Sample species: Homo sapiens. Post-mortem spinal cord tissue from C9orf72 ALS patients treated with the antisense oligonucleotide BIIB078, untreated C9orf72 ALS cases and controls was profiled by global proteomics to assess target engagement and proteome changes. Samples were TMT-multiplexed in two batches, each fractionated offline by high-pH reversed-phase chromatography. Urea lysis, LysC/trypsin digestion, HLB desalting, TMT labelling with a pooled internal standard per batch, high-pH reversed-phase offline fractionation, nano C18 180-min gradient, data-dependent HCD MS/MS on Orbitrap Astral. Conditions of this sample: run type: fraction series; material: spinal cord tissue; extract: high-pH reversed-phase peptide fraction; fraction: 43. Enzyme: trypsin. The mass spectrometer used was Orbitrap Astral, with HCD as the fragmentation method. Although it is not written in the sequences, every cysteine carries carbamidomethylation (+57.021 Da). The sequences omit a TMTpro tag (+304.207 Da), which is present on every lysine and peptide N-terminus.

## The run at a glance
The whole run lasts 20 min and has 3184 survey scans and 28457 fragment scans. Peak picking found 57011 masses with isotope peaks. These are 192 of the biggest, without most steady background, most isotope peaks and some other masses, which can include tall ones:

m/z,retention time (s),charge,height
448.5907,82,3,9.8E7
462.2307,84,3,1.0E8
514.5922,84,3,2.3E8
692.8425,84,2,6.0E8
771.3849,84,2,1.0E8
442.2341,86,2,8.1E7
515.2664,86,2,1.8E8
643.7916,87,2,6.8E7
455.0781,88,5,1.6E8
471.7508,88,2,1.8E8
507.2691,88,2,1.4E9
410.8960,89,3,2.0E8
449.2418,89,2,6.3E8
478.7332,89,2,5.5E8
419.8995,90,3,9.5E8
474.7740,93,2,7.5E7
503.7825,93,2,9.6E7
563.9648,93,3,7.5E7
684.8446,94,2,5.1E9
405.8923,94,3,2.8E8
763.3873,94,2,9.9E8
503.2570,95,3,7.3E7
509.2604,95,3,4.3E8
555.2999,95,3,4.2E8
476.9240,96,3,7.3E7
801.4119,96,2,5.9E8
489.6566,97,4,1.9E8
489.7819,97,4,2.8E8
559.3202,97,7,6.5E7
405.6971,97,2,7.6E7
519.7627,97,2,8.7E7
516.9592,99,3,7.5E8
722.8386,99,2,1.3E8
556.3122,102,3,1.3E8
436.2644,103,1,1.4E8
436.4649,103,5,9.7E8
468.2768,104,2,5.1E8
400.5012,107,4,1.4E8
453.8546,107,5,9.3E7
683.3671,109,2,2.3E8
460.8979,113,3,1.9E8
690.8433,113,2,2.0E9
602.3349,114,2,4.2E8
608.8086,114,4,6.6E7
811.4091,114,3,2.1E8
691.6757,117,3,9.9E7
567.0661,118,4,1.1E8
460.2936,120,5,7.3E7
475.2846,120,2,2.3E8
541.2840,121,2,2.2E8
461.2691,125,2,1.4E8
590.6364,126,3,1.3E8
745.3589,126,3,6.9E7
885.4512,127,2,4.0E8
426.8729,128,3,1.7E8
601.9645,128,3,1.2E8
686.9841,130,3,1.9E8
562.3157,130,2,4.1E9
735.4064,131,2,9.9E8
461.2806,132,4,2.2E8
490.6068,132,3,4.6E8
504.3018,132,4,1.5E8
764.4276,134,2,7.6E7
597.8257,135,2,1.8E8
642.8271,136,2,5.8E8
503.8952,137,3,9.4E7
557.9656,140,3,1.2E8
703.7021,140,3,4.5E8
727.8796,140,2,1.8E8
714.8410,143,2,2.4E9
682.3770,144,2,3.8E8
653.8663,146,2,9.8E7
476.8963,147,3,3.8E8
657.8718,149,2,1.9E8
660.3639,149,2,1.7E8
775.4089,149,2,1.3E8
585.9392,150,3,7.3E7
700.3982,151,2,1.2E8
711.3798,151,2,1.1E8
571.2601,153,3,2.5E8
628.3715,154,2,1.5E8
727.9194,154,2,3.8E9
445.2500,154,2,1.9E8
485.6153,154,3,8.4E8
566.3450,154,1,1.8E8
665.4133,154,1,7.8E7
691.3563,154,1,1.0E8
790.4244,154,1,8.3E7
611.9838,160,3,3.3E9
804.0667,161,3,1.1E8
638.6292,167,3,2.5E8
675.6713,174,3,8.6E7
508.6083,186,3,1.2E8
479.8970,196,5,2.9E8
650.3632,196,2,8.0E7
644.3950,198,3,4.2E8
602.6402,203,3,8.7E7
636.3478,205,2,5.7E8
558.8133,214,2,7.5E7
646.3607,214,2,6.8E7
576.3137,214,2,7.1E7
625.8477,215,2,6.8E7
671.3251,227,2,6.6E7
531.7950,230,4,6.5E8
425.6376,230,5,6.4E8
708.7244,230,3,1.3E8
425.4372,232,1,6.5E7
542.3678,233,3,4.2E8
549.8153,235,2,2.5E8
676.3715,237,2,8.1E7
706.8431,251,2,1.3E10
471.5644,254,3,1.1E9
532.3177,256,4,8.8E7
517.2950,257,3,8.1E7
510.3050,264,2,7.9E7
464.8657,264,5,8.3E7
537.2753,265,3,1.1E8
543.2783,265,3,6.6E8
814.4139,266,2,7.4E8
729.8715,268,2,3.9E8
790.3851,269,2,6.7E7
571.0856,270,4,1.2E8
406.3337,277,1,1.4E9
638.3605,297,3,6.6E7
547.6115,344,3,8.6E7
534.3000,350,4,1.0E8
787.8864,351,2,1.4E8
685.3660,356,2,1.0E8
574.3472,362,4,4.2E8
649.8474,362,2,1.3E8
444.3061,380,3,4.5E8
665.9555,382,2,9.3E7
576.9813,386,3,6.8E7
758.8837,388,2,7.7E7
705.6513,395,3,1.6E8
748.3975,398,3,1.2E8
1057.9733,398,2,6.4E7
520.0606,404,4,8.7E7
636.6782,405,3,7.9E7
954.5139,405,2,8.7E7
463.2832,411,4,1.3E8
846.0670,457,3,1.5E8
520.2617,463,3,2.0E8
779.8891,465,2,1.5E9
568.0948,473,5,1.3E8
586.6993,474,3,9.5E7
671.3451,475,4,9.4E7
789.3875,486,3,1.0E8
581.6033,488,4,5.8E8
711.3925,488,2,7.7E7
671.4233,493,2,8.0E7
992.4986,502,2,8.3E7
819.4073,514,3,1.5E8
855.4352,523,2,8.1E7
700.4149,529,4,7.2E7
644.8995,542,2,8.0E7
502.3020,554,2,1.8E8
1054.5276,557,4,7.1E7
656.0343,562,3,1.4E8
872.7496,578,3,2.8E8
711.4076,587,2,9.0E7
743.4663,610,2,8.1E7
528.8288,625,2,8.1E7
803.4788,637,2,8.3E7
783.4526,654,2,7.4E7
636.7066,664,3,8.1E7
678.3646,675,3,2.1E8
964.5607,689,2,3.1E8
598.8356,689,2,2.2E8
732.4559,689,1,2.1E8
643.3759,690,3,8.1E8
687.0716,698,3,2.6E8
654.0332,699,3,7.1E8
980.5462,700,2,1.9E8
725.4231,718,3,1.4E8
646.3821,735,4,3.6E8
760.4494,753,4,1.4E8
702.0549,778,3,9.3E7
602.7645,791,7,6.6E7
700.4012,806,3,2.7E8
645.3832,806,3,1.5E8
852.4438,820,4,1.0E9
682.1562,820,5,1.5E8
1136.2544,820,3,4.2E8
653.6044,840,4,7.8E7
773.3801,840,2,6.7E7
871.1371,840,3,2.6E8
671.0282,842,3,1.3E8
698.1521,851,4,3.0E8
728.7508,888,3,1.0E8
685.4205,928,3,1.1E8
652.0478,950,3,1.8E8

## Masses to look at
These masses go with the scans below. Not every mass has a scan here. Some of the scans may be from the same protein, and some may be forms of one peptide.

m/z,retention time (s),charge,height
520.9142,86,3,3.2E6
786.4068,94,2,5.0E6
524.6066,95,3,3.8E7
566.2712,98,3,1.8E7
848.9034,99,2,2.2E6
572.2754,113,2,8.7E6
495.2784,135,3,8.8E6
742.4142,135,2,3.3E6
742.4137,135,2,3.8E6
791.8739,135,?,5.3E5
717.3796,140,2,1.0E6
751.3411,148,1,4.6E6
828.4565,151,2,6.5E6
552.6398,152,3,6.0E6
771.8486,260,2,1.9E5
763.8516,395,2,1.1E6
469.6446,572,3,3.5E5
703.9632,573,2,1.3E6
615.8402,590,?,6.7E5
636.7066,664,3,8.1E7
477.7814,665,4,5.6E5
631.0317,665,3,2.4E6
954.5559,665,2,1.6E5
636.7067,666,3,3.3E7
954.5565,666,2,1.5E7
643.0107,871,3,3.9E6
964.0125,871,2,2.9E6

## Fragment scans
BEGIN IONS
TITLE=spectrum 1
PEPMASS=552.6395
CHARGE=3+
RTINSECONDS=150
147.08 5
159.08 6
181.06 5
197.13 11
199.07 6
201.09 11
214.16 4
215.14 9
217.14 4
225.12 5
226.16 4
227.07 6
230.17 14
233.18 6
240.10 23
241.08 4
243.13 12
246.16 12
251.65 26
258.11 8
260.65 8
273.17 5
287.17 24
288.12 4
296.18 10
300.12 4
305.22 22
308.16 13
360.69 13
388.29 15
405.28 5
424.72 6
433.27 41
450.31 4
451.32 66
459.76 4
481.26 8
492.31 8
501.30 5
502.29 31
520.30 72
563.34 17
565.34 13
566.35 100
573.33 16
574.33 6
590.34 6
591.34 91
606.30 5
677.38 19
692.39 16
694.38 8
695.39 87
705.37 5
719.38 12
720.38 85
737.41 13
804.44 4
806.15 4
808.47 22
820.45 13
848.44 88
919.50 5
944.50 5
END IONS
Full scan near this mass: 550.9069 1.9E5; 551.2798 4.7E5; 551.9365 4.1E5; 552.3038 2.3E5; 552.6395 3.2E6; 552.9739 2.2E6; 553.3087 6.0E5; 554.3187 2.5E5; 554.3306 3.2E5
Matched peaks: y1 (451.32), y1++ (226.16), y2 (566.35), y3 (695.39), y4 (808.47), b1 (433.27), b2 (520.30), b3 (591.34), b4 (720.38), b5 (848.44), y3-H2O (677.38), y5-NH3 (919.50), y5-H2O++ (459.76), b2-H2O (502.29), b3-H2O (573.33), b6-NH3 (944.50), a1 (405.28), a2 (492.31), a3 (563.34), a4 (692.39), a5 (820.45), internal-AE (201.09), internal-LE-CO (215.14), internal-LE-H2O (225.12), internal-EQ-H2O (240.10), internal-LE (243.13), internal-EQ (258.11), internal-SAE (288.12), whole tag (305.22)
Best match: QSAEQLEDK - secure, 99%
Source protein: Phosphoacetylglucosamine mutase (PGM3, O95394)

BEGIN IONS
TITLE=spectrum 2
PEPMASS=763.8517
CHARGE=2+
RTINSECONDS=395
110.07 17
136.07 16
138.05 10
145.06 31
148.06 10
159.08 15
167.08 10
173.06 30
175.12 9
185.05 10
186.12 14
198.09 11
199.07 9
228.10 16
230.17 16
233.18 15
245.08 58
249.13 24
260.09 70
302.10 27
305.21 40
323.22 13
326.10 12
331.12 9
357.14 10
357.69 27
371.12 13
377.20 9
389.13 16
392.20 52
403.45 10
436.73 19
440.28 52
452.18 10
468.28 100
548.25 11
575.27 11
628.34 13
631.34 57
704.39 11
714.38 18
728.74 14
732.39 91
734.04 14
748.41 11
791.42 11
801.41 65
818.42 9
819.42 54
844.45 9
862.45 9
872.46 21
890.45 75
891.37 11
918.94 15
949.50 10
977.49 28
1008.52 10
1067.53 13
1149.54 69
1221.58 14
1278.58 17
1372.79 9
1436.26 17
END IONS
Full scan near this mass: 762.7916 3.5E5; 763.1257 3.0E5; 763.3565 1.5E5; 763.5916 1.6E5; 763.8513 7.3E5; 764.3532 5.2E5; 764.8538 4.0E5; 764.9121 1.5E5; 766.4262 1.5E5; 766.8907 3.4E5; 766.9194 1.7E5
Matched peaks: y2 (249.13), b1 (468.28), b2 (631.34), b3 (732.39), b4 (819.42), b5 (890.45), b6 (977.49), b8 (1149.54), b9 (1278.58), b3-H2O (714.38), b4-H2O (801.41), a1 (440.28), a3 (704.39), a4 (791.42), a6 (949.50), internal-SG (145.06), internal-SA (159.08), internal-GD (173.06), internal-DE (245.08), internal-SGD (260.09), internal-GDE (302.10), internal-SGDE (389.13), Y immonium (136.07), whole tag (305.21)
Best match: YYTSASGDEMV - secure, 99%
Source protein: Heat shock protein HSP 90-alpha (HSP90AA1, P07900)

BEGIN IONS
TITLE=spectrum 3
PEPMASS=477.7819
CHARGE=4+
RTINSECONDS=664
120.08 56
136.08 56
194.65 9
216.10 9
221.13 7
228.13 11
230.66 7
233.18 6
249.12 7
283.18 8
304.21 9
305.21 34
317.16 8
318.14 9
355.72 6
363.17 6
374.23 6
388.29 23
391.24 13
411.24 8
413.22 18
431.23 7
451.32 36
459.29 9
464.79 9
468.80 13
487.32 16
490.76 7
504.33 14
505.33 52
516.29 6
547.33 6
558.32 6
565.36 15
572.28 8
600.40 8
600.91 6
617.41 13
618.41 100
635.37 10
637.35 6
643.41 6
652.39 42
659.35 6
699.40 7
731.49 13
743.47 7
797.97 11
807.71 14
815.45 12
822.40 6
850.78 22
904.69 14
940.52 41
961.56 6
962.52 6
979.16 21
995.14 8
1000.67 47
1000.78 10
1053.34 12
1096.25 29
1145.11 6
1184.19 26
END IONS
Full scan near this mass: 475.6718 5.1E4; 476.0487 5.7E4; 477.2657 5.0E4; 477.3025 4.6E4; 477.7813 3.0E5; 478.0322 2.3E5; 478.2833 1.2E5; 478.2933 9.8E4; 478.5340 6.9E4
Matched peaks: y1 (451.32), y2 (565.36), y2++ (283.18), y3 (652.39), y4 (815.45), y5 (962.52), b2 (505.33), b3 (618.41), b4 (731.49), y3-NH3 (635.37), y8-NH3++ (637.35), b2-H2O (487.32), b3-H2O (600.40), internal-NT (216.10), internal-TF-CO (221.13), internal-IN (228.13), internal-TF (249.12), internal-NTF (363.17), F immonium (120.08), Y immonium (136.08), whole tag (305.21)
Best match: SLIINTFYSNK - secure, 99%
Source protein: Heat shock protein HSP 90-alpha (HSP90AA1, P07900) (or a close relative)

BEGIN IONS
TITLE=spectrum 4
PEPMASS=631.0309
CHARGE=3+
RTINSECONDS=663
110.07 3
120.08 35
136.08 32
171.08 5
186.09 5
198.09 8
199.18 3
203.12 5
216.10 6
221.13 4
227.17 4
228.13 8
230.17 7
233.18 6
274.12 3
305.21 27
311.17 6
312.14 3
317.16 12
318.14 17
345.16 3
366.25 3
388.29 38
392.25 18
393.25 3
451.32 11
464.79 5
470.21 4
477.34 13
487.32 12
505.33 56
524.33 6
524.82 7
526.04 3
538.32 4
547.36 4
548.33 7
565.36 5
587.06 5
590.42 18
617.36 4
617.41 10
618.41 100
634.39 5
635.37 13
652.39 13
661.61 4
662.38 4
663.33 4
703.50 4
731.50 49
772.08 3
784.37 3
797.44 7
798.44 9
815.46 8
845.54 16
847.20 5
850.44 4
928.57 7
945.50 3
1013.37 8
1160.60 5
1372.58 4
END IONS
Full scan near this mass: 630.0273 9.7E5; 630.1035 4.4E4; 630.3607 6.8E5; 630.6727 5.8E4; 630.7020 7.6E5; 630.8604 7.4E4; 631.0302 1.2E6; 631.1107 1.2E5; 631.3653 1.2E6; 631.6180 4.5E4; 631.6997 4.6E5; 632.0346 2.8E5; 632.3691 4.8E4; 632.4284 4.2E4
Matched peaks: nothing assigned
Best match: unassigned

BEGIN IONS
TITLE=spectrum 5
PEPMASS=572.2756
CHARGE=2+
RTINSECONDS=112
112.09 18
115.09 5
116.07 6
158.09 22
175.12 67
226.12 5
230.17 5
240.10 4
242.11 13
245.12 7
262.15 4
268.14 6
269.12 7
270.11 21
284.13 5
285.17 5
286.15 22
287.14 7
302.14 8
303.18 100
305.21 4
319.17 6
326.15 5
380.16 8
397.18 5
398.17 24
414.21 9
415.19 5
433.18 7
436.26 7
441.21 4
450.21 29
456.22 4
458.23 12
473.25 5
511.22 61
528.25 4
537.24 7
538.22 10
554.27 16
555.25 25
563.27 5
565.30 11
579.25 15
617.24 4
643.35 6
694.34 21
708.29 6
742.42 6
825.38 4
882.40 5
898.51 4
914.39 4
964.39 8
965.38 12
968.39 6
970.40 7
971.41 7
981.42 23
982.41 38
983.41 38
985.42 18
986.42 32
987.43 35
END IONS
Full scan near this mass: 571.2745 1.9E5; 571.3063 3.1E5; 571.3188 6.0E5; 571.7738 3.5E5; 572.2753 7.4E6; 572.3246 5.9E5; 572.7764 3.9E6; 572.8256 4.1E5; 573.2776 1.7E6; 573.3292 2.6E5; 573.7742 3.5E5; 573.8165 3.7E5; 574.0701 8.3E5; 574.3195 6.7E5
Matched peaks: y1 (175.12), y2 (262.15), y3 (319.17), y4 (450.21), y5 (579.25), y6 (708.29), b1 (436.26), b2 (565.30), b3 (694.34), b4 (825.38), b5 (882.40), y1-NH3 (158.09), y2-NH3 (245.12), y3-NH3 (302.14), y4-NH3 (433.18), parent-H2O++ (563.27), R-NH3 immonium (112.09), whole tag (305.21)
Best match: MEEMGSR - secure, 99%
Source protein: Apolipoprotein E (APOE, P02649)

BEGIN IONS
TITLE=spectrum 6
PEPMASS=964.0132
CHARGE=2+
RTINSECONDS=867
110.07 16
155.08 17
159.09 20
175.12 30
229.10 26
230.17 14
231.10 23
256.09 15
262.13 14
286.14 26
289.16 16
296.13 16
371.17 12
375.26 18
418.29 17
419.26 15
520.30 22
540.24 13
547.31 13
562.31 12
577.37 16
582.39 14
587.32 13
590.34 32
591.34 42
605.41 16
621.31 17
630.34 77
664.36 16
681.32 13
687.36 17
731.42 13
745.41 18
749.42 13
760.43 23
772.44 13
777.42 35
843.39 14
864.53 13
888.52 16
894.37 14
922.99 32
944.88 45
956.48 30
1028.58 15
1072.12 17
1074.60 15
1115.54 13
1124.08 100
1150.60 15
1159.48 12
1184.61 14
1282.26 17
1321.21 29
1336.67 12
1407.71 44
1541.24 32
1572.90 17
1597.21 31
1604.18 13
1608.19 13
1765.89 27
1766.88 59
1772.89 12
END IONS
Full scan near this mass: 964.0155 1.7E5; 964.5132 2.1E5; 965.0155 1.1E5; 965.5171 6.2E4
Matched peaks: y1 (175.12), y2 (289.16), y5 (630.34), y9 (1150.60), y10 (1336.67), y11 (1407.71), b1 (419.26), b2 (520.30), b3 (591.34), b4 (777.42), b7 (1184.61), a4 (749.42), W immonium (159.09)
Best match: NTAWPYFLPMLNR - secure, 99%
Source protein: V-type proton ATPase subunit H (ATP6V1H, Q9UI12)

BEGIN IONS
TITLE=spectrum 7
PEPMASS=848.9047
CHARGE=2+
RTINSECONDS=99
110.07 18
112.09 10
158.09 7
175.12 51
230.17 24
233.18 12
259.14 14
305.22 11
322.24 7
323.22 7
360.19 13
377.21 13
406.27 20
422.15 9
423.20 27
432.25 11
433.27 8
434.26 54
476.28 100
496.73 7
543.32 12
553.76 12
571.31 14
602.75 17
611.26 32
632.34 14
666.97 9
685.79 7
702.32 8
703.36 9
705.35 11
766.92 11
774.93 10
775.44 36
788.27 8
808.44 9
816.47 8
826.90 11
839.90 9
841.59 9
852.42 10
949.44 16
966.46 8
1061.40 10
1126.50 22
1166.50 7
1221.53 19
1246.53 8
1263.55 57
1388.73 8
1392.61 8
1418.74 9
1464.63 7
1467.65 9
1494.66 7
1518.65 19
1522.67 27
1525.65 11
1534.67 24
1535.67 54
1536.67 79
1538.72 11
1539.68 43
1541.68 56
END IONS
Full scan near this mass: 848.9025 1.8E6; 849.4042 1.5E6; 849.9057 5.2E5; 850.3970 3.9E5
Matched peaks: y1 (175.12), y3 (377.21), y4 (476.28), y6 (705.35), y7 (852.42), y8 (966.46), y9 (1126.50), y10 (1263.55), b1 (434.26), b2 (571.31), b5++ (496.73), b6++ (553.76), b7 (1221.53), b7++ (611.26), b10 (1522.67), y1-NH3 (158.09), y2-NH3 (259.14), y3-NH3 (360.19), y8-NH3 (949.44), y10-NH3 (1246.53), b7-NH3++ (602.75), b9-H2O++ (702.32), a1 (406.27), a2 (543.32), a3 (703.36), parent-H2O++ (839.90), H immonium (110.07), R-NH3 immonium (112.09), whole tag (305.22)
Best match: EHCNFNDVTTR - secure, 99%
Source protein: CD59 glycoprotein (CD59, P13987)

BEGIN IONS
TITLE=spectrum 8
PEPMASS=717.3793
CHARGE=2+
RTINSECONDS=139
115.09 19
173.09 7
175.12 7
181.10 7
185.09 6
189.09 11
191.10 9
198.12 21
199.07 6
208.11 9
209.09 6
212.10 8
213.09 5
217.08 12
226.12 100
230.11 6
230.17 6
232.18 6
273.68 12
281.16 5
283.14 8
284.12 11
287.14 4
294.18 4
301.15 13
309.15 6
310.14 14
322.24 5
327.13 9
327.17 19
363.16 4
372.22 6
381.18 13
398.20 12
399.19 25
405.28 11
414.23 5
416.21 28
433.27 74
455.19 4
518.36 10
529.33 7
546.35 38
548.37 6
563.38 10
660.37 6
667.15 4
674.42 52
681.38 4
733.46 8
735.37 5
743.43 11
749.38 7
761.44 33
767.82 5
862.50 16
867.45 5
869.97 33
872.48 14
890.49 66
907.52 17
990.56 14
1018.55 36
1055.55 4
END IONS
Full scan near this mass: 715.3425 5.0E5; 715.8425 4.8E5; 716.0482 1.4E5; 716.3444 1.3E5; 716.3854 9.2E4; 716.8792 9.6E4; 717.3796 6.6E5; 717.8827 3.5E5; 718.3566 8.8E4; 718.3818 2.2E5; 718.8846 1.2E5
Matched peaks: y2 (191.10), y4 (416.21), b1 (433.27), b2 (546.35), b3 (674.42), b4 (761.44), b5 (890.49), b6 (1018.55), y2-H2O (173.09), y3-H2O (301.15), y4-H2O (398.20), y4-NH3 (399.19), b2-NH3 (529.33), b4-H2O (743.43), b5-H2O (872.48), a1 (405.28), a2 (518.36), a4 (733.46), a5 (862.50), a6 (990.56), internal-SE-CO (189.09), internal-QP-CO (198.12), internal-SE-H2O (199.07), internal-QT-H2O (212.10), internal-SE (217.08), internal-QP (226.12), internal-QT (230.11), internal-PQT-H2O (309.15), internal-PQT (327.17)
Best match: QLQSEQPQTA - secure, 99%
Source protein: V-type proton ATPase subunit H (ATP6V1H, Q9UI12)

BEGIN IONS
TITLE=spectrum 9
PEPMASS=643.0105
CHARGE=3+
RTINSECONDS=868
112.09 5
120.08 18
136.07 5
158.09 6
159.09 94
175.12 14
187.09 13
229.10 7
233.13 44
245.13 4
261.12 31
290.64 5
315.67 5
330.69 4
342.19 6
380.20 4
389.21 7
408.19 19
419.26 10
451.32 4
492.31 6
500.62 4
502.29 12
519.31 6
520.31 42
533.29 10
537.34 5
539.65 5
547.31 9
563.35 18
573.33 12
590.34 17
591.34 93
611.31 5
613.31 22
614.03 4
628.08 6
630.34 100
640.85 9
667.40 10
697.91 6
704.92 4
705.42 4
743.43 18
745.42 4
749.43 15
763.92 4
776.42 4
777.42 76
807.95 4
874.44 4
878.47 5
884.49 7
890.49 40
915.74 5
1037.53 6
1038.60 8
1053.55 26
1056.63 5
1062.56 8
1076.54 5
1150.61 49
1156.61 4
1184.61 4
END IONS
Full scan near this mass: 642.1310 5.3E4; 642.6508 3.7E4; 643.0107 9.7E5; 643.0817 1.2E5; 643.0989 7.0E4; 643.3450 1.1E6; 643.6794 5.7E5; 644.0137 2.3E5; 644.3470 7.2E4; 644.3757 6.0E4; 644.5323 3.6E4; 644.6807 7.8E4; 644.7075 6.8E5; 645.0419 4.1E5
The same neutral mass as scan 6, in a different charge state and at about the same time. Recurring here: scan 6's b1, b2, b3, b4, b7, y1, y5 and y9.
Matched peaks: y1 (175.12), y4 (533.29), y5 (630.34), y5++ (315.67), y6 (743.43), y7 (890.49), y8 (1053.55), y9 (1150.61), b1 (419.26), b2 (520.31), b3 (591.34), b4 (777.42), b6 (1037.53), b7 (1184.61), y1-NH3 (158.09), y5-NH3 (613.31), b2-H2O (502.29), b3-H2O (573.33), a2 (492.31), a3 (563.35), a4 (749.43), a7 (1156.61), internal-PM (229.10), internal-PY-CO (233.13), internal-PY (261.12), internal-PYF (408.19), R-NH3 immonium (112.09), F immonium (120.08), Y immonium (136.07), W immonium (159.09)
Best match: NTAWPYFLPMLNR - secure, 99%
Source protein: V-type proton ATPase subunit H (ATP6V1H, Q9UI12)

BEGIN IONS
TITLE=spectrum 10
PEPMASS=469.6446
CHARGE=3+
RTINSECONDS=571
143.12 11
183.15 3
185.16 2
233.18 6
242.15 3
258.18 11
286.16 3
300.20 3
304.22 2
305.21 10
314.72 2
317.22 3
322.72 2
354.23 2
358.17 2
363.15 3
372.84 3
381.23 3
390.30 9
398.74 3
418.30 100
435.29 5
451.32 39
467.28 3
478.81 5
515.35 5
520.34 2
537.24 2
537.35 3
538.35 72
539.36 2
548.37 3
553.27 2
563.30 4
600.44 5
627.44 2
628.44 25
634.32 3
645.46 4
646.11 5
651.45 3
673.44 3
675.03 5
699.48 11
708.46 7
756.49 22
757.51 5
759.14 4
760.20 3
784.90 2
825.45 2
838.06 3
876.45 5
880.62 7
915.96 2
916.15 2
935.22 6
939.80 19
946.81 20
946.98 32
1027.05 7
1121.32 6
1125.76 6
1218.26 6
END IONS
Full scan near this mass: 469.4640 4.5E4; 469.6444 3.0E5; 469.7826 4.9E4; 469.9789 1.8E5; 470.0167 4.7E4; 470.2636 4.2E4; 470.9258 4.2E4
Matched peaks: y1 (451.32), y2 (538.35), y3 (651.45), y4 (708.46), b1 (418.30), b2 (515.35), b3 (628.44), b4 (699.48), b5 (756.49), y2-H2O (520.34), y3-H2O++ (317.22), a1 (390.30), a3 (600.44), whole tag (305.21)
Best match: IPLAGLSK - secure, 99%
Source protein: Rap1 GTPase-activating protein 2 (RAP1GAP2, Q684P5)

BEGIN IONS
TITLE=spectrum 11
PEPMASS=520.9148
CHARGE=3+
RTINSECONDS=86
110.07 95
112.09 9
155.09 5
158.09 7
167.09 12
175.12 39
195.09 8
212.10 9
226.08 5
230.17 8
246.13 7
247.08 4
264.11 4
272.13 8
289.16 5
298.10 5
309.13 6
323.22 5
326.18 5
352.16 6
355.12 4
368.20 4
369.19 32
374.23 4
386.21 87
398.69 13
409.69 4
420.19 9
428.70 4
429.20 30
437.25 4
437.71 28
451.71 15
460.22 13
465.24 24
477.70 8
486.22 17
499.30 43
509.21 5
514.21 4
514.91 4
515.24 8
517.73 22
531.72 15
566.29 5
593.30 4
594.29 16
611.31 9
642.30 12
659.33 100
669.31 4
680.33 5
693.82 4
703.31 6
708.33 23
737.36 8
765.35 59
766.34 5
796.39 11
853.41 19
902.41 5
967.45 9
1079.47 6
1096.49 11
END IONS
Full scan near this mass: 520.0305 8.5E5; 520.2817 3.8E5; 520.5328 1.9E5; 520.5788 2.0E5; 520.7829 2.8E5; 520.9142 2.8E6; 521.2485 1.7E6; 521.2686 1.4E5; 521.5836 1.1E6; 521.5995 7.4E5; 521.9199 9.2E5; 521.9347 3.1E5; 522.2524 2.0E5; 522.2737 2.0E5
Matched peaks: y1 (175.12), y2 (289.16), y3 (386.21), y4 (499.30), y5 (659.33), y6 (796.39), y6++ (398.69), y7 (853.41), y8 (967.45), y9 (1096.49), b1 (465.24), b2 (594.29), b3 (708.33), b4 (765.35), b5 (902.41), b5++ (451.71), b6++ (531.72), y1-NH3 (158.09), y2-NH3 (272.13), y3-H2O (368.20), y3-NH3 (369.19), y5-NH3 (642.30), y9-NH3 (1079.47), a1 (437.25), a2 (566.29), a3 (680.33), a4 (737.36), parent-H2O+++ (514.91), parent-NH3+++ (515.24), internal-GH-CO (167.09), internal-GH (195.09), internal-PN (212.10), internal-HC (298.10), internal-GHC (355.12), H immonium (110.07), R-NH3 immonium (112.09)
Best match: CENGHCIPNR - secure, 99%
Source protein: Sortilin-related receptor (SORL1, Q92673)

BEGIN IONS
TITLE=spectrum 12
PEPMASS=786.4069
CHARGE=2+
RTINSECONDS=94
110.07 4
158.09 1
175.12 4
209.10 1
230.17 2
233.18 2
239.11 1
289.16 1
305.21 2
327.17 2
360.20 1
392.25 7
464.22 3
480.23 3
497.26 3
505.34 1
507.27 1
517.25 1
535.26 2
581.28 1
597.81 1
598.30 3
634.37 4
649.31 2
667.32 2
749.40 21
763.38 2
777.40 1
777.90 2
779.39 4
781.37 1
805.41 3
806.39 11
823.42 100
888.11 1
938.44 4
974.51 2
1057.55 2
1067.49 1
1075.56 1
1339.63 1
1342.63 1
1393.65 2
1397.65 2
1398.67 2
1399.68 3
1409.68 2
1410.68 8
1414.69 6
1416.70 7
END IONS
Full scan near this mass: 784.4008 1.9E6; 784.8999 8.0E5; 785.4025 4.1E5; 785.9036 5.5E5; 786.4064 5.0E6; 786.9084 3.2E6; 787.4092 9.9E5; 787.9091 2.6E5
Matched peaks: y1 (175.12), y2 (289.16), y3 (360.20), y4 (497.26), y5 (598.30), y7 (823.42), y8 (938.44), y9 (1067.49), b1 (392.25), b3 (634.37), b4 (749.40), b6 (974.51), b7 (1075.56), y1-NH3 (158.09), y4-NH3 (480.23), y5-NH3 (581.28), y7-H2O (805.41), y7-NH3 (806.39), b7-H2O (1057.55), b8-H2O++ (597.81), parent-H2O++ (777.40), parent-NH3++ (777.90), internal-HA (209.10), internal-TH (239.11), internal-PQT (327.17), internal-PQTH (464.22), internal-PQTHA (535.26), internal-PQTHAN (649.31), H immonium (110.07), whole tag (305.21)
Best match: SLEDPQTHANR - secure, 99%
Source protein: Heat shock protein HSP 90-alpha (HSP90AA1, P07900)

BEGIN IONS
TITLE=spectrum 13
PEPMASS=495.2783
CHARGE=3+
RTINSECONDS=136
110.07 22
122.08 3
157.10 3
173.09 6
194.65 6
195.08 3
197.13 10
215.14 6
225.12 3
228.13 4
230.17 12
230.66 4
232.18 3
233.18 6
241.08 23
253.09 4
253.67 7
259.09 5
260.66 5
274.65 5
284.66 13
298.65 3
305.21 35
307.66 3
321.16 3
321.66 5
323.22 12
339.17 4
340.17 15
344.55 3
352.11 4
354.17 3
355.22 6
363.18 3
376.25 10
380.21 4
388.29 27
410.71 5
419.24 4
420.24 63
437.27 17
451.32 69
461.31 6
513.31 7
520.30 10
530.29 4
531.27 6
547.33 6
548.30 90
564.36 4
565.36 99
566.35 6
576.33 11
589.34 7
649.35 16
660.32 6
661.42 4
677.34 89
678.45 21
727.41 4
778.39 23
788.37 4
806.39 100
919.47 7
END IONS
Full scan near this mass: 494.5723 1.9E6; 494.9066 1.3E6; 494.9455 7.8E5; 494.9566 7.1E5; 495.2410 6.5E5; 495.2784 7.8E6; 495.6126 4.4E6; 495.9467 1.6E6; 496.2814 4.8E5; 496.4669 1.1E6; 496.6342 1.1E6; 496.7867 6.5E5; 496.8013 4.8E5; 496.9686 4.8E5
Matched peaks: y1 (451.32), y2 (565.36), y3 (678.45), b1 (420.24), b2 (548.30), b3 (677.34), b4 (806.39), b5 (919.47), y3-NH3 (661.42), b2-H2O (530.29), b2-NH3 (531.27), b3-NH3 (660.32), b4-H2O (788.37), a2 (520.30), a3 (649.35), a4 (778.39), internal-LN (228.13), internal-EE-H2O (241.08), internal-EE (259.09), whole tag (305.21)
Best match: DQEELNK - secure, 99%
Source protein: Heat shock protein HSP 90-alpha (HSP90AA1, P07900) (or a close relative)

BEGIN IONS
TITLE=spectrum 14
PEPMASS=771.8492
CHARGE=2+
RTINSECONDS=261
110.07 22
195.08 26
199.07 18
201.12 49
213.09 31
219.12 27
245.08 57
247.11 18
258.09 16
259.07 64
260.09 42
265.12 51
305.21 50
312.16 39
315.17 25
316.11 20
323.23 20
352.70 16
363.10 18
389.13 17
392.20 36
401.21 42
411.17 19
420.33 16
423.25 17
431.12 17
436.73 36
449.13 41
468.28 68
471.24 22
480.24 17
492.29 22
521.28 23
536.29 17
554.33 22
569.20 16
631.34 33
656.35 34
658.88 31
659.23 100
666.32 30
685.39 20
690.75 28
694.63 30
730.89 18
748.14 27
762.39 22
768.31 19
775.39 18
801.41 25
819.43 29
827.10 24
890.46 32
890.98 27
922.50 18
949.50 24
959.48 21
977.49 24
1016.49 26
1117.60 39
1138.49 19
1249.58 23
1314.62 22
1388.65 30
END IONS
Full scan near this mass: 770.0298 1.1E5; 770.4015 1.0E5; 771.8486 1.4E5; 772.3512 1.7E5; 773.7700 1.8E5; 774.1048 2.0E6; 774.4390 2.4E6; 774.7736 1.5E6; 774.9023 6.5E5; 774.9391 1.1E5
Against scan 2, this peptide measures about 15.99 Da heavier. Shared peaks include scan 2's b1, b2, b4, b5 and b6. Moved by the same mass: that scan's y2 to 265.12.
Matched peaks: y2 (265.12), b1 (468.28), b2 (631.34), b4 (819.43), b5 (890.46), b6 (977.49), y2-CH4SO (201.12), y2-H2O (247.11), b4-H2O (801.41), b6-H2O (959.48), b7-H2O (1016.49), a6 (949.50), whole tag (305.21)
Best match: YYTSASGDEM[+15.9949]V - secure, 99%
Source protein: Heat shock protein HSP 90-alpha (HSP90AA1, P07900)

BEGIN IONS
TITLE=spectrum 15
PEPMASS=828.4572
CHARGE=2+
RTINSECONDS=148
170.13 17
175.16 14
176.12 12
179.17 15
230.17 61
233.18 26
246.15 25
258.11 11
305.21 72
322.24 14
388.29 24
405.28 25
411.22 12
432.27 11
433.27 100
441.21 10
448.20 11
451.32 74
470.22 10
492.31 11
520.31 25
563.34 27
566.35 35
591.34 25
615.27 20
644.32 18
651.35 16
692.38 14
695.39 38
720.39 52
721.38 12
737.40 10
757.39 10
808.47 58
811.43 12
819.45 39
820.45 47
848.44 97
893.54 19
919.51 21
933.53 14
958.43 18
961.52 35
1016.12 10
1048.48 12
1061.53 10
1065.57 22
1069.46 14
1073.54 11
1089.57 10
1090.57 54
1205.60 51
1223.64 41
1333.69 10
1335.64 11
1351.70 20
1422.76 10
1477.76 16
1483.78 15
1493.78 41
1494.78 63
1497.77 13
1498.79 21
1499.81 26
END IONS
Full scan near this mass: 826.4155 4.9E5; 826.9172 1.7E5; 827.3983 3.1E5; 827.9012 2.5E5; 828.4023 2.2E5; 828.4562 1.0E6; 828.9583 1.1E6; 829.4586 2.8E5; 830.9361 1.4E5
The same neutral mass as scan 1, at another charge and at about the same time. Recurring here: scan 1's b2, b3, b4, b5, y1, y2, y3 and y4.
Matched peaks: y1 (451.32), y2 (566.35), y3 (695.39), y4 (808.47), y6 (1065.57), y8 (1223.64), b1 (433.27), b2 (520.31), b3 (591.34), b4 (720.39), b5 (848.44), b6 (961.52), b7 (1090.57), b8 (1205.60), y5-NH3 (919.51), b7-NH3 (1073.54), a1 (405.28), a2 (492.31), a3 (563.34), a5 (820.45), a6 (933.53), parent-H2O++ (819.45), internal-EQ (258.11), whole tag (305.21)
Best match: QSAEQLEDK - secure, 99%
Source protein: Phosphoacetylglucosamine mutase (PGM3, O95394)

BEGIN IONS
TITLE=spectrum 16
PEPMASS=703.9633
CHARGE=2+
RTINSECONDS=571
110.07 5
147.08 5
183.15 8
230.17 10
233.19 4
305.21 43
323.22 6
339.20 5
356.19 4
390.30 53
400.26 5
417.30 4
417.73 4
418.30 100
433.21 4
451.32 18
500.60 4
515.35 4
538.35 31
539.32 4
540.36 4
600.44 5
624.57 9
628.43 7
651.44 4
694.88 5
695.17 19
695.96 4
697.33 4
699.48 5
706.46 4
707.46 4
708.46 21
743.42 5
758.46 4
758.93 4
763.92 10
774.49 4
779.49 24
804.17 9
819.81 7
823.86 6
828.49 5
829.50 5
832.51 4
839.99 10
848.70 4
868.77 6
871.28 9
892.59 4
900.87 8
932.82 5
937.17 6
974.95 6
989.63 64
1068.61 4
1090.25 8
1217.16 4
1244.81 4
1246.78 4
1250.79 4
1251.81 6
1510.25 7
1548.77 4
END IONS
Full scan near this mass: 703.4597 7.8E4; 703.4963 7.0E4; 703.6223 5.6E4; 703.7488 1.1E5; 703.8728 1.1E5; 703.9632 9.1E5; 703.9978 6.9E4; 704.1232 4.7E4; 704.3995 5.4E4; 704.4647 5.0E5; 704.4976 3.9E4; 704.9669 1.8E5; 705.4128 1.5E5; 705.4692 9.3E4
The same neutral mass as scan 10, at another charge and at about the same time. Recurring here: that scan's b1, b2, b3, b4, y1, y2, y3 and y4.
Matched peaks: y1 (451.32), y2 (538.35), y3 (651.44), y4 (708.46), y5 (779.49), y6 (892.59), y7 (989.63), b1 (418.30), b2 (515.35), b3 (628.43), b4 (699.48), a1 (390.30), a3 (600.44), internal-PLAG (339.20), internal-PLAGLS (539.32), whole tag (305.21)
Best match: IPLAGLSK - secure, 99%
Source protein: Rap1 GTPase-activating protein 2 (RAP1GAP2, Q684P5)

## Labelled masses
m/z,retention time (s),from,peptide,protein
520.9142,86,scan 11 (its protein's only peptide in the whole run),CENGHCIPNR,SORL1 (rests on one peptide)
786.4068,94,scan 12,SLEDPQTHANR,HSP90AA1
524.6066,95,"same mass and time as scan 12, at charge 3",SLEDPQTHANR,HSP90AA1
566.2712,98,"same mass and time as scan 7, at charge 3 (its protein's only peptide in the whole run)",EHCNFNDVTTR,CD59 (rests on one peptide)
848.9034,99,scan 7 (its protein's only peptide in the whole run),EHCNFNDVTTR,CD59 (rests on one peptide)
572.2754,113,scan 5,MEEMGSR,APOE
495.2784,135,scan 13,DQEELNK,HSP90AA1 (or a close relative)
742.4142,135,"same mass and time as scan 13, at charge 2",DQEELNK,HSP90AA1 (or a close relative)
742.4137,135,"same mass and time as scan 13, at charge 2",DQEELNK,HSP90AA1 (or a close relative)
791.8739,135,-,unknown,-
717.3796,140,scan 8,QLQSEQPQTA,ATP6V1H
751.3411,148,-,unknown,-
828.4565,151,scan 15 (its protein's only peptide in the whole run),QSAEQLEDK,PGM3 (rests on one peptide)
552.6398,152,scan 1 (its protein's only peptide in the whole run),QSAEQLEDK,PGM3 (rests on one peptide)
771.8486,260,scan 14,YYTSASGDEM[+15.9949]V,HSP90AA1
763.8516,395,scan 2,YYTSASGDEMV,HSP90AA1
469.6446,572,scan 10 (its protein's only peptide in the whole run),IPLAGLSK,RAP1GAP2 (rests on one peptide)
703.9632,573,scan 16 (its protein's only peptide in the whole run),IPLAGLSK,RAP1GAP2 (rests on one peptide)
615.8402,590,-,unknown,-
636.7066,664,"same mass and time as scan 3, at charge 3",SLIINTFYSNK,HSP90AA1 (or a close relative)
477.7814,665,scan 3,SLIINTFYSNK,HSP90AA1 (or a close relative)
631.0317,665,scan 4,unknown,-
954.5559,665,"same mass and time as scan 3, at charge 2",SLIINTFYSNK,HSP90AA1 (or a close relative)
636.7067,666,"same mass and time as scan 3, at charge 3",SLIINTFYSNK,HSP90AA1 (or a close relative)
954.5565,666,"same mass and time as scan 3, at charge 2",SLIINTFYSNK,HSP90AA1 (or a close relative)
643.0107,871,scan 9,NTAWPYFLPMLNR,ATP6V1H
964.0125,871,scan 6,NTAWPYFLPMLNR,ATP6V1H

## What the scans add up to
- Scans 2, 3, 12, 13 and 14: 4 peptides of Heat shock protein HSP 90-alpha (HSP90AA1, P07900). These scans cover residues 31-41, 286-292, 465-475 and 677-687 of its 732 residues. 2 of the peptides could also come from a close relative.
- Scans 6, 8 and 9: 2 peptides of V-type proton ATPase subunit H (ATP6V1H, Q9UI12). These scans cover residues 120-132 and 470-479 of its 483 residues.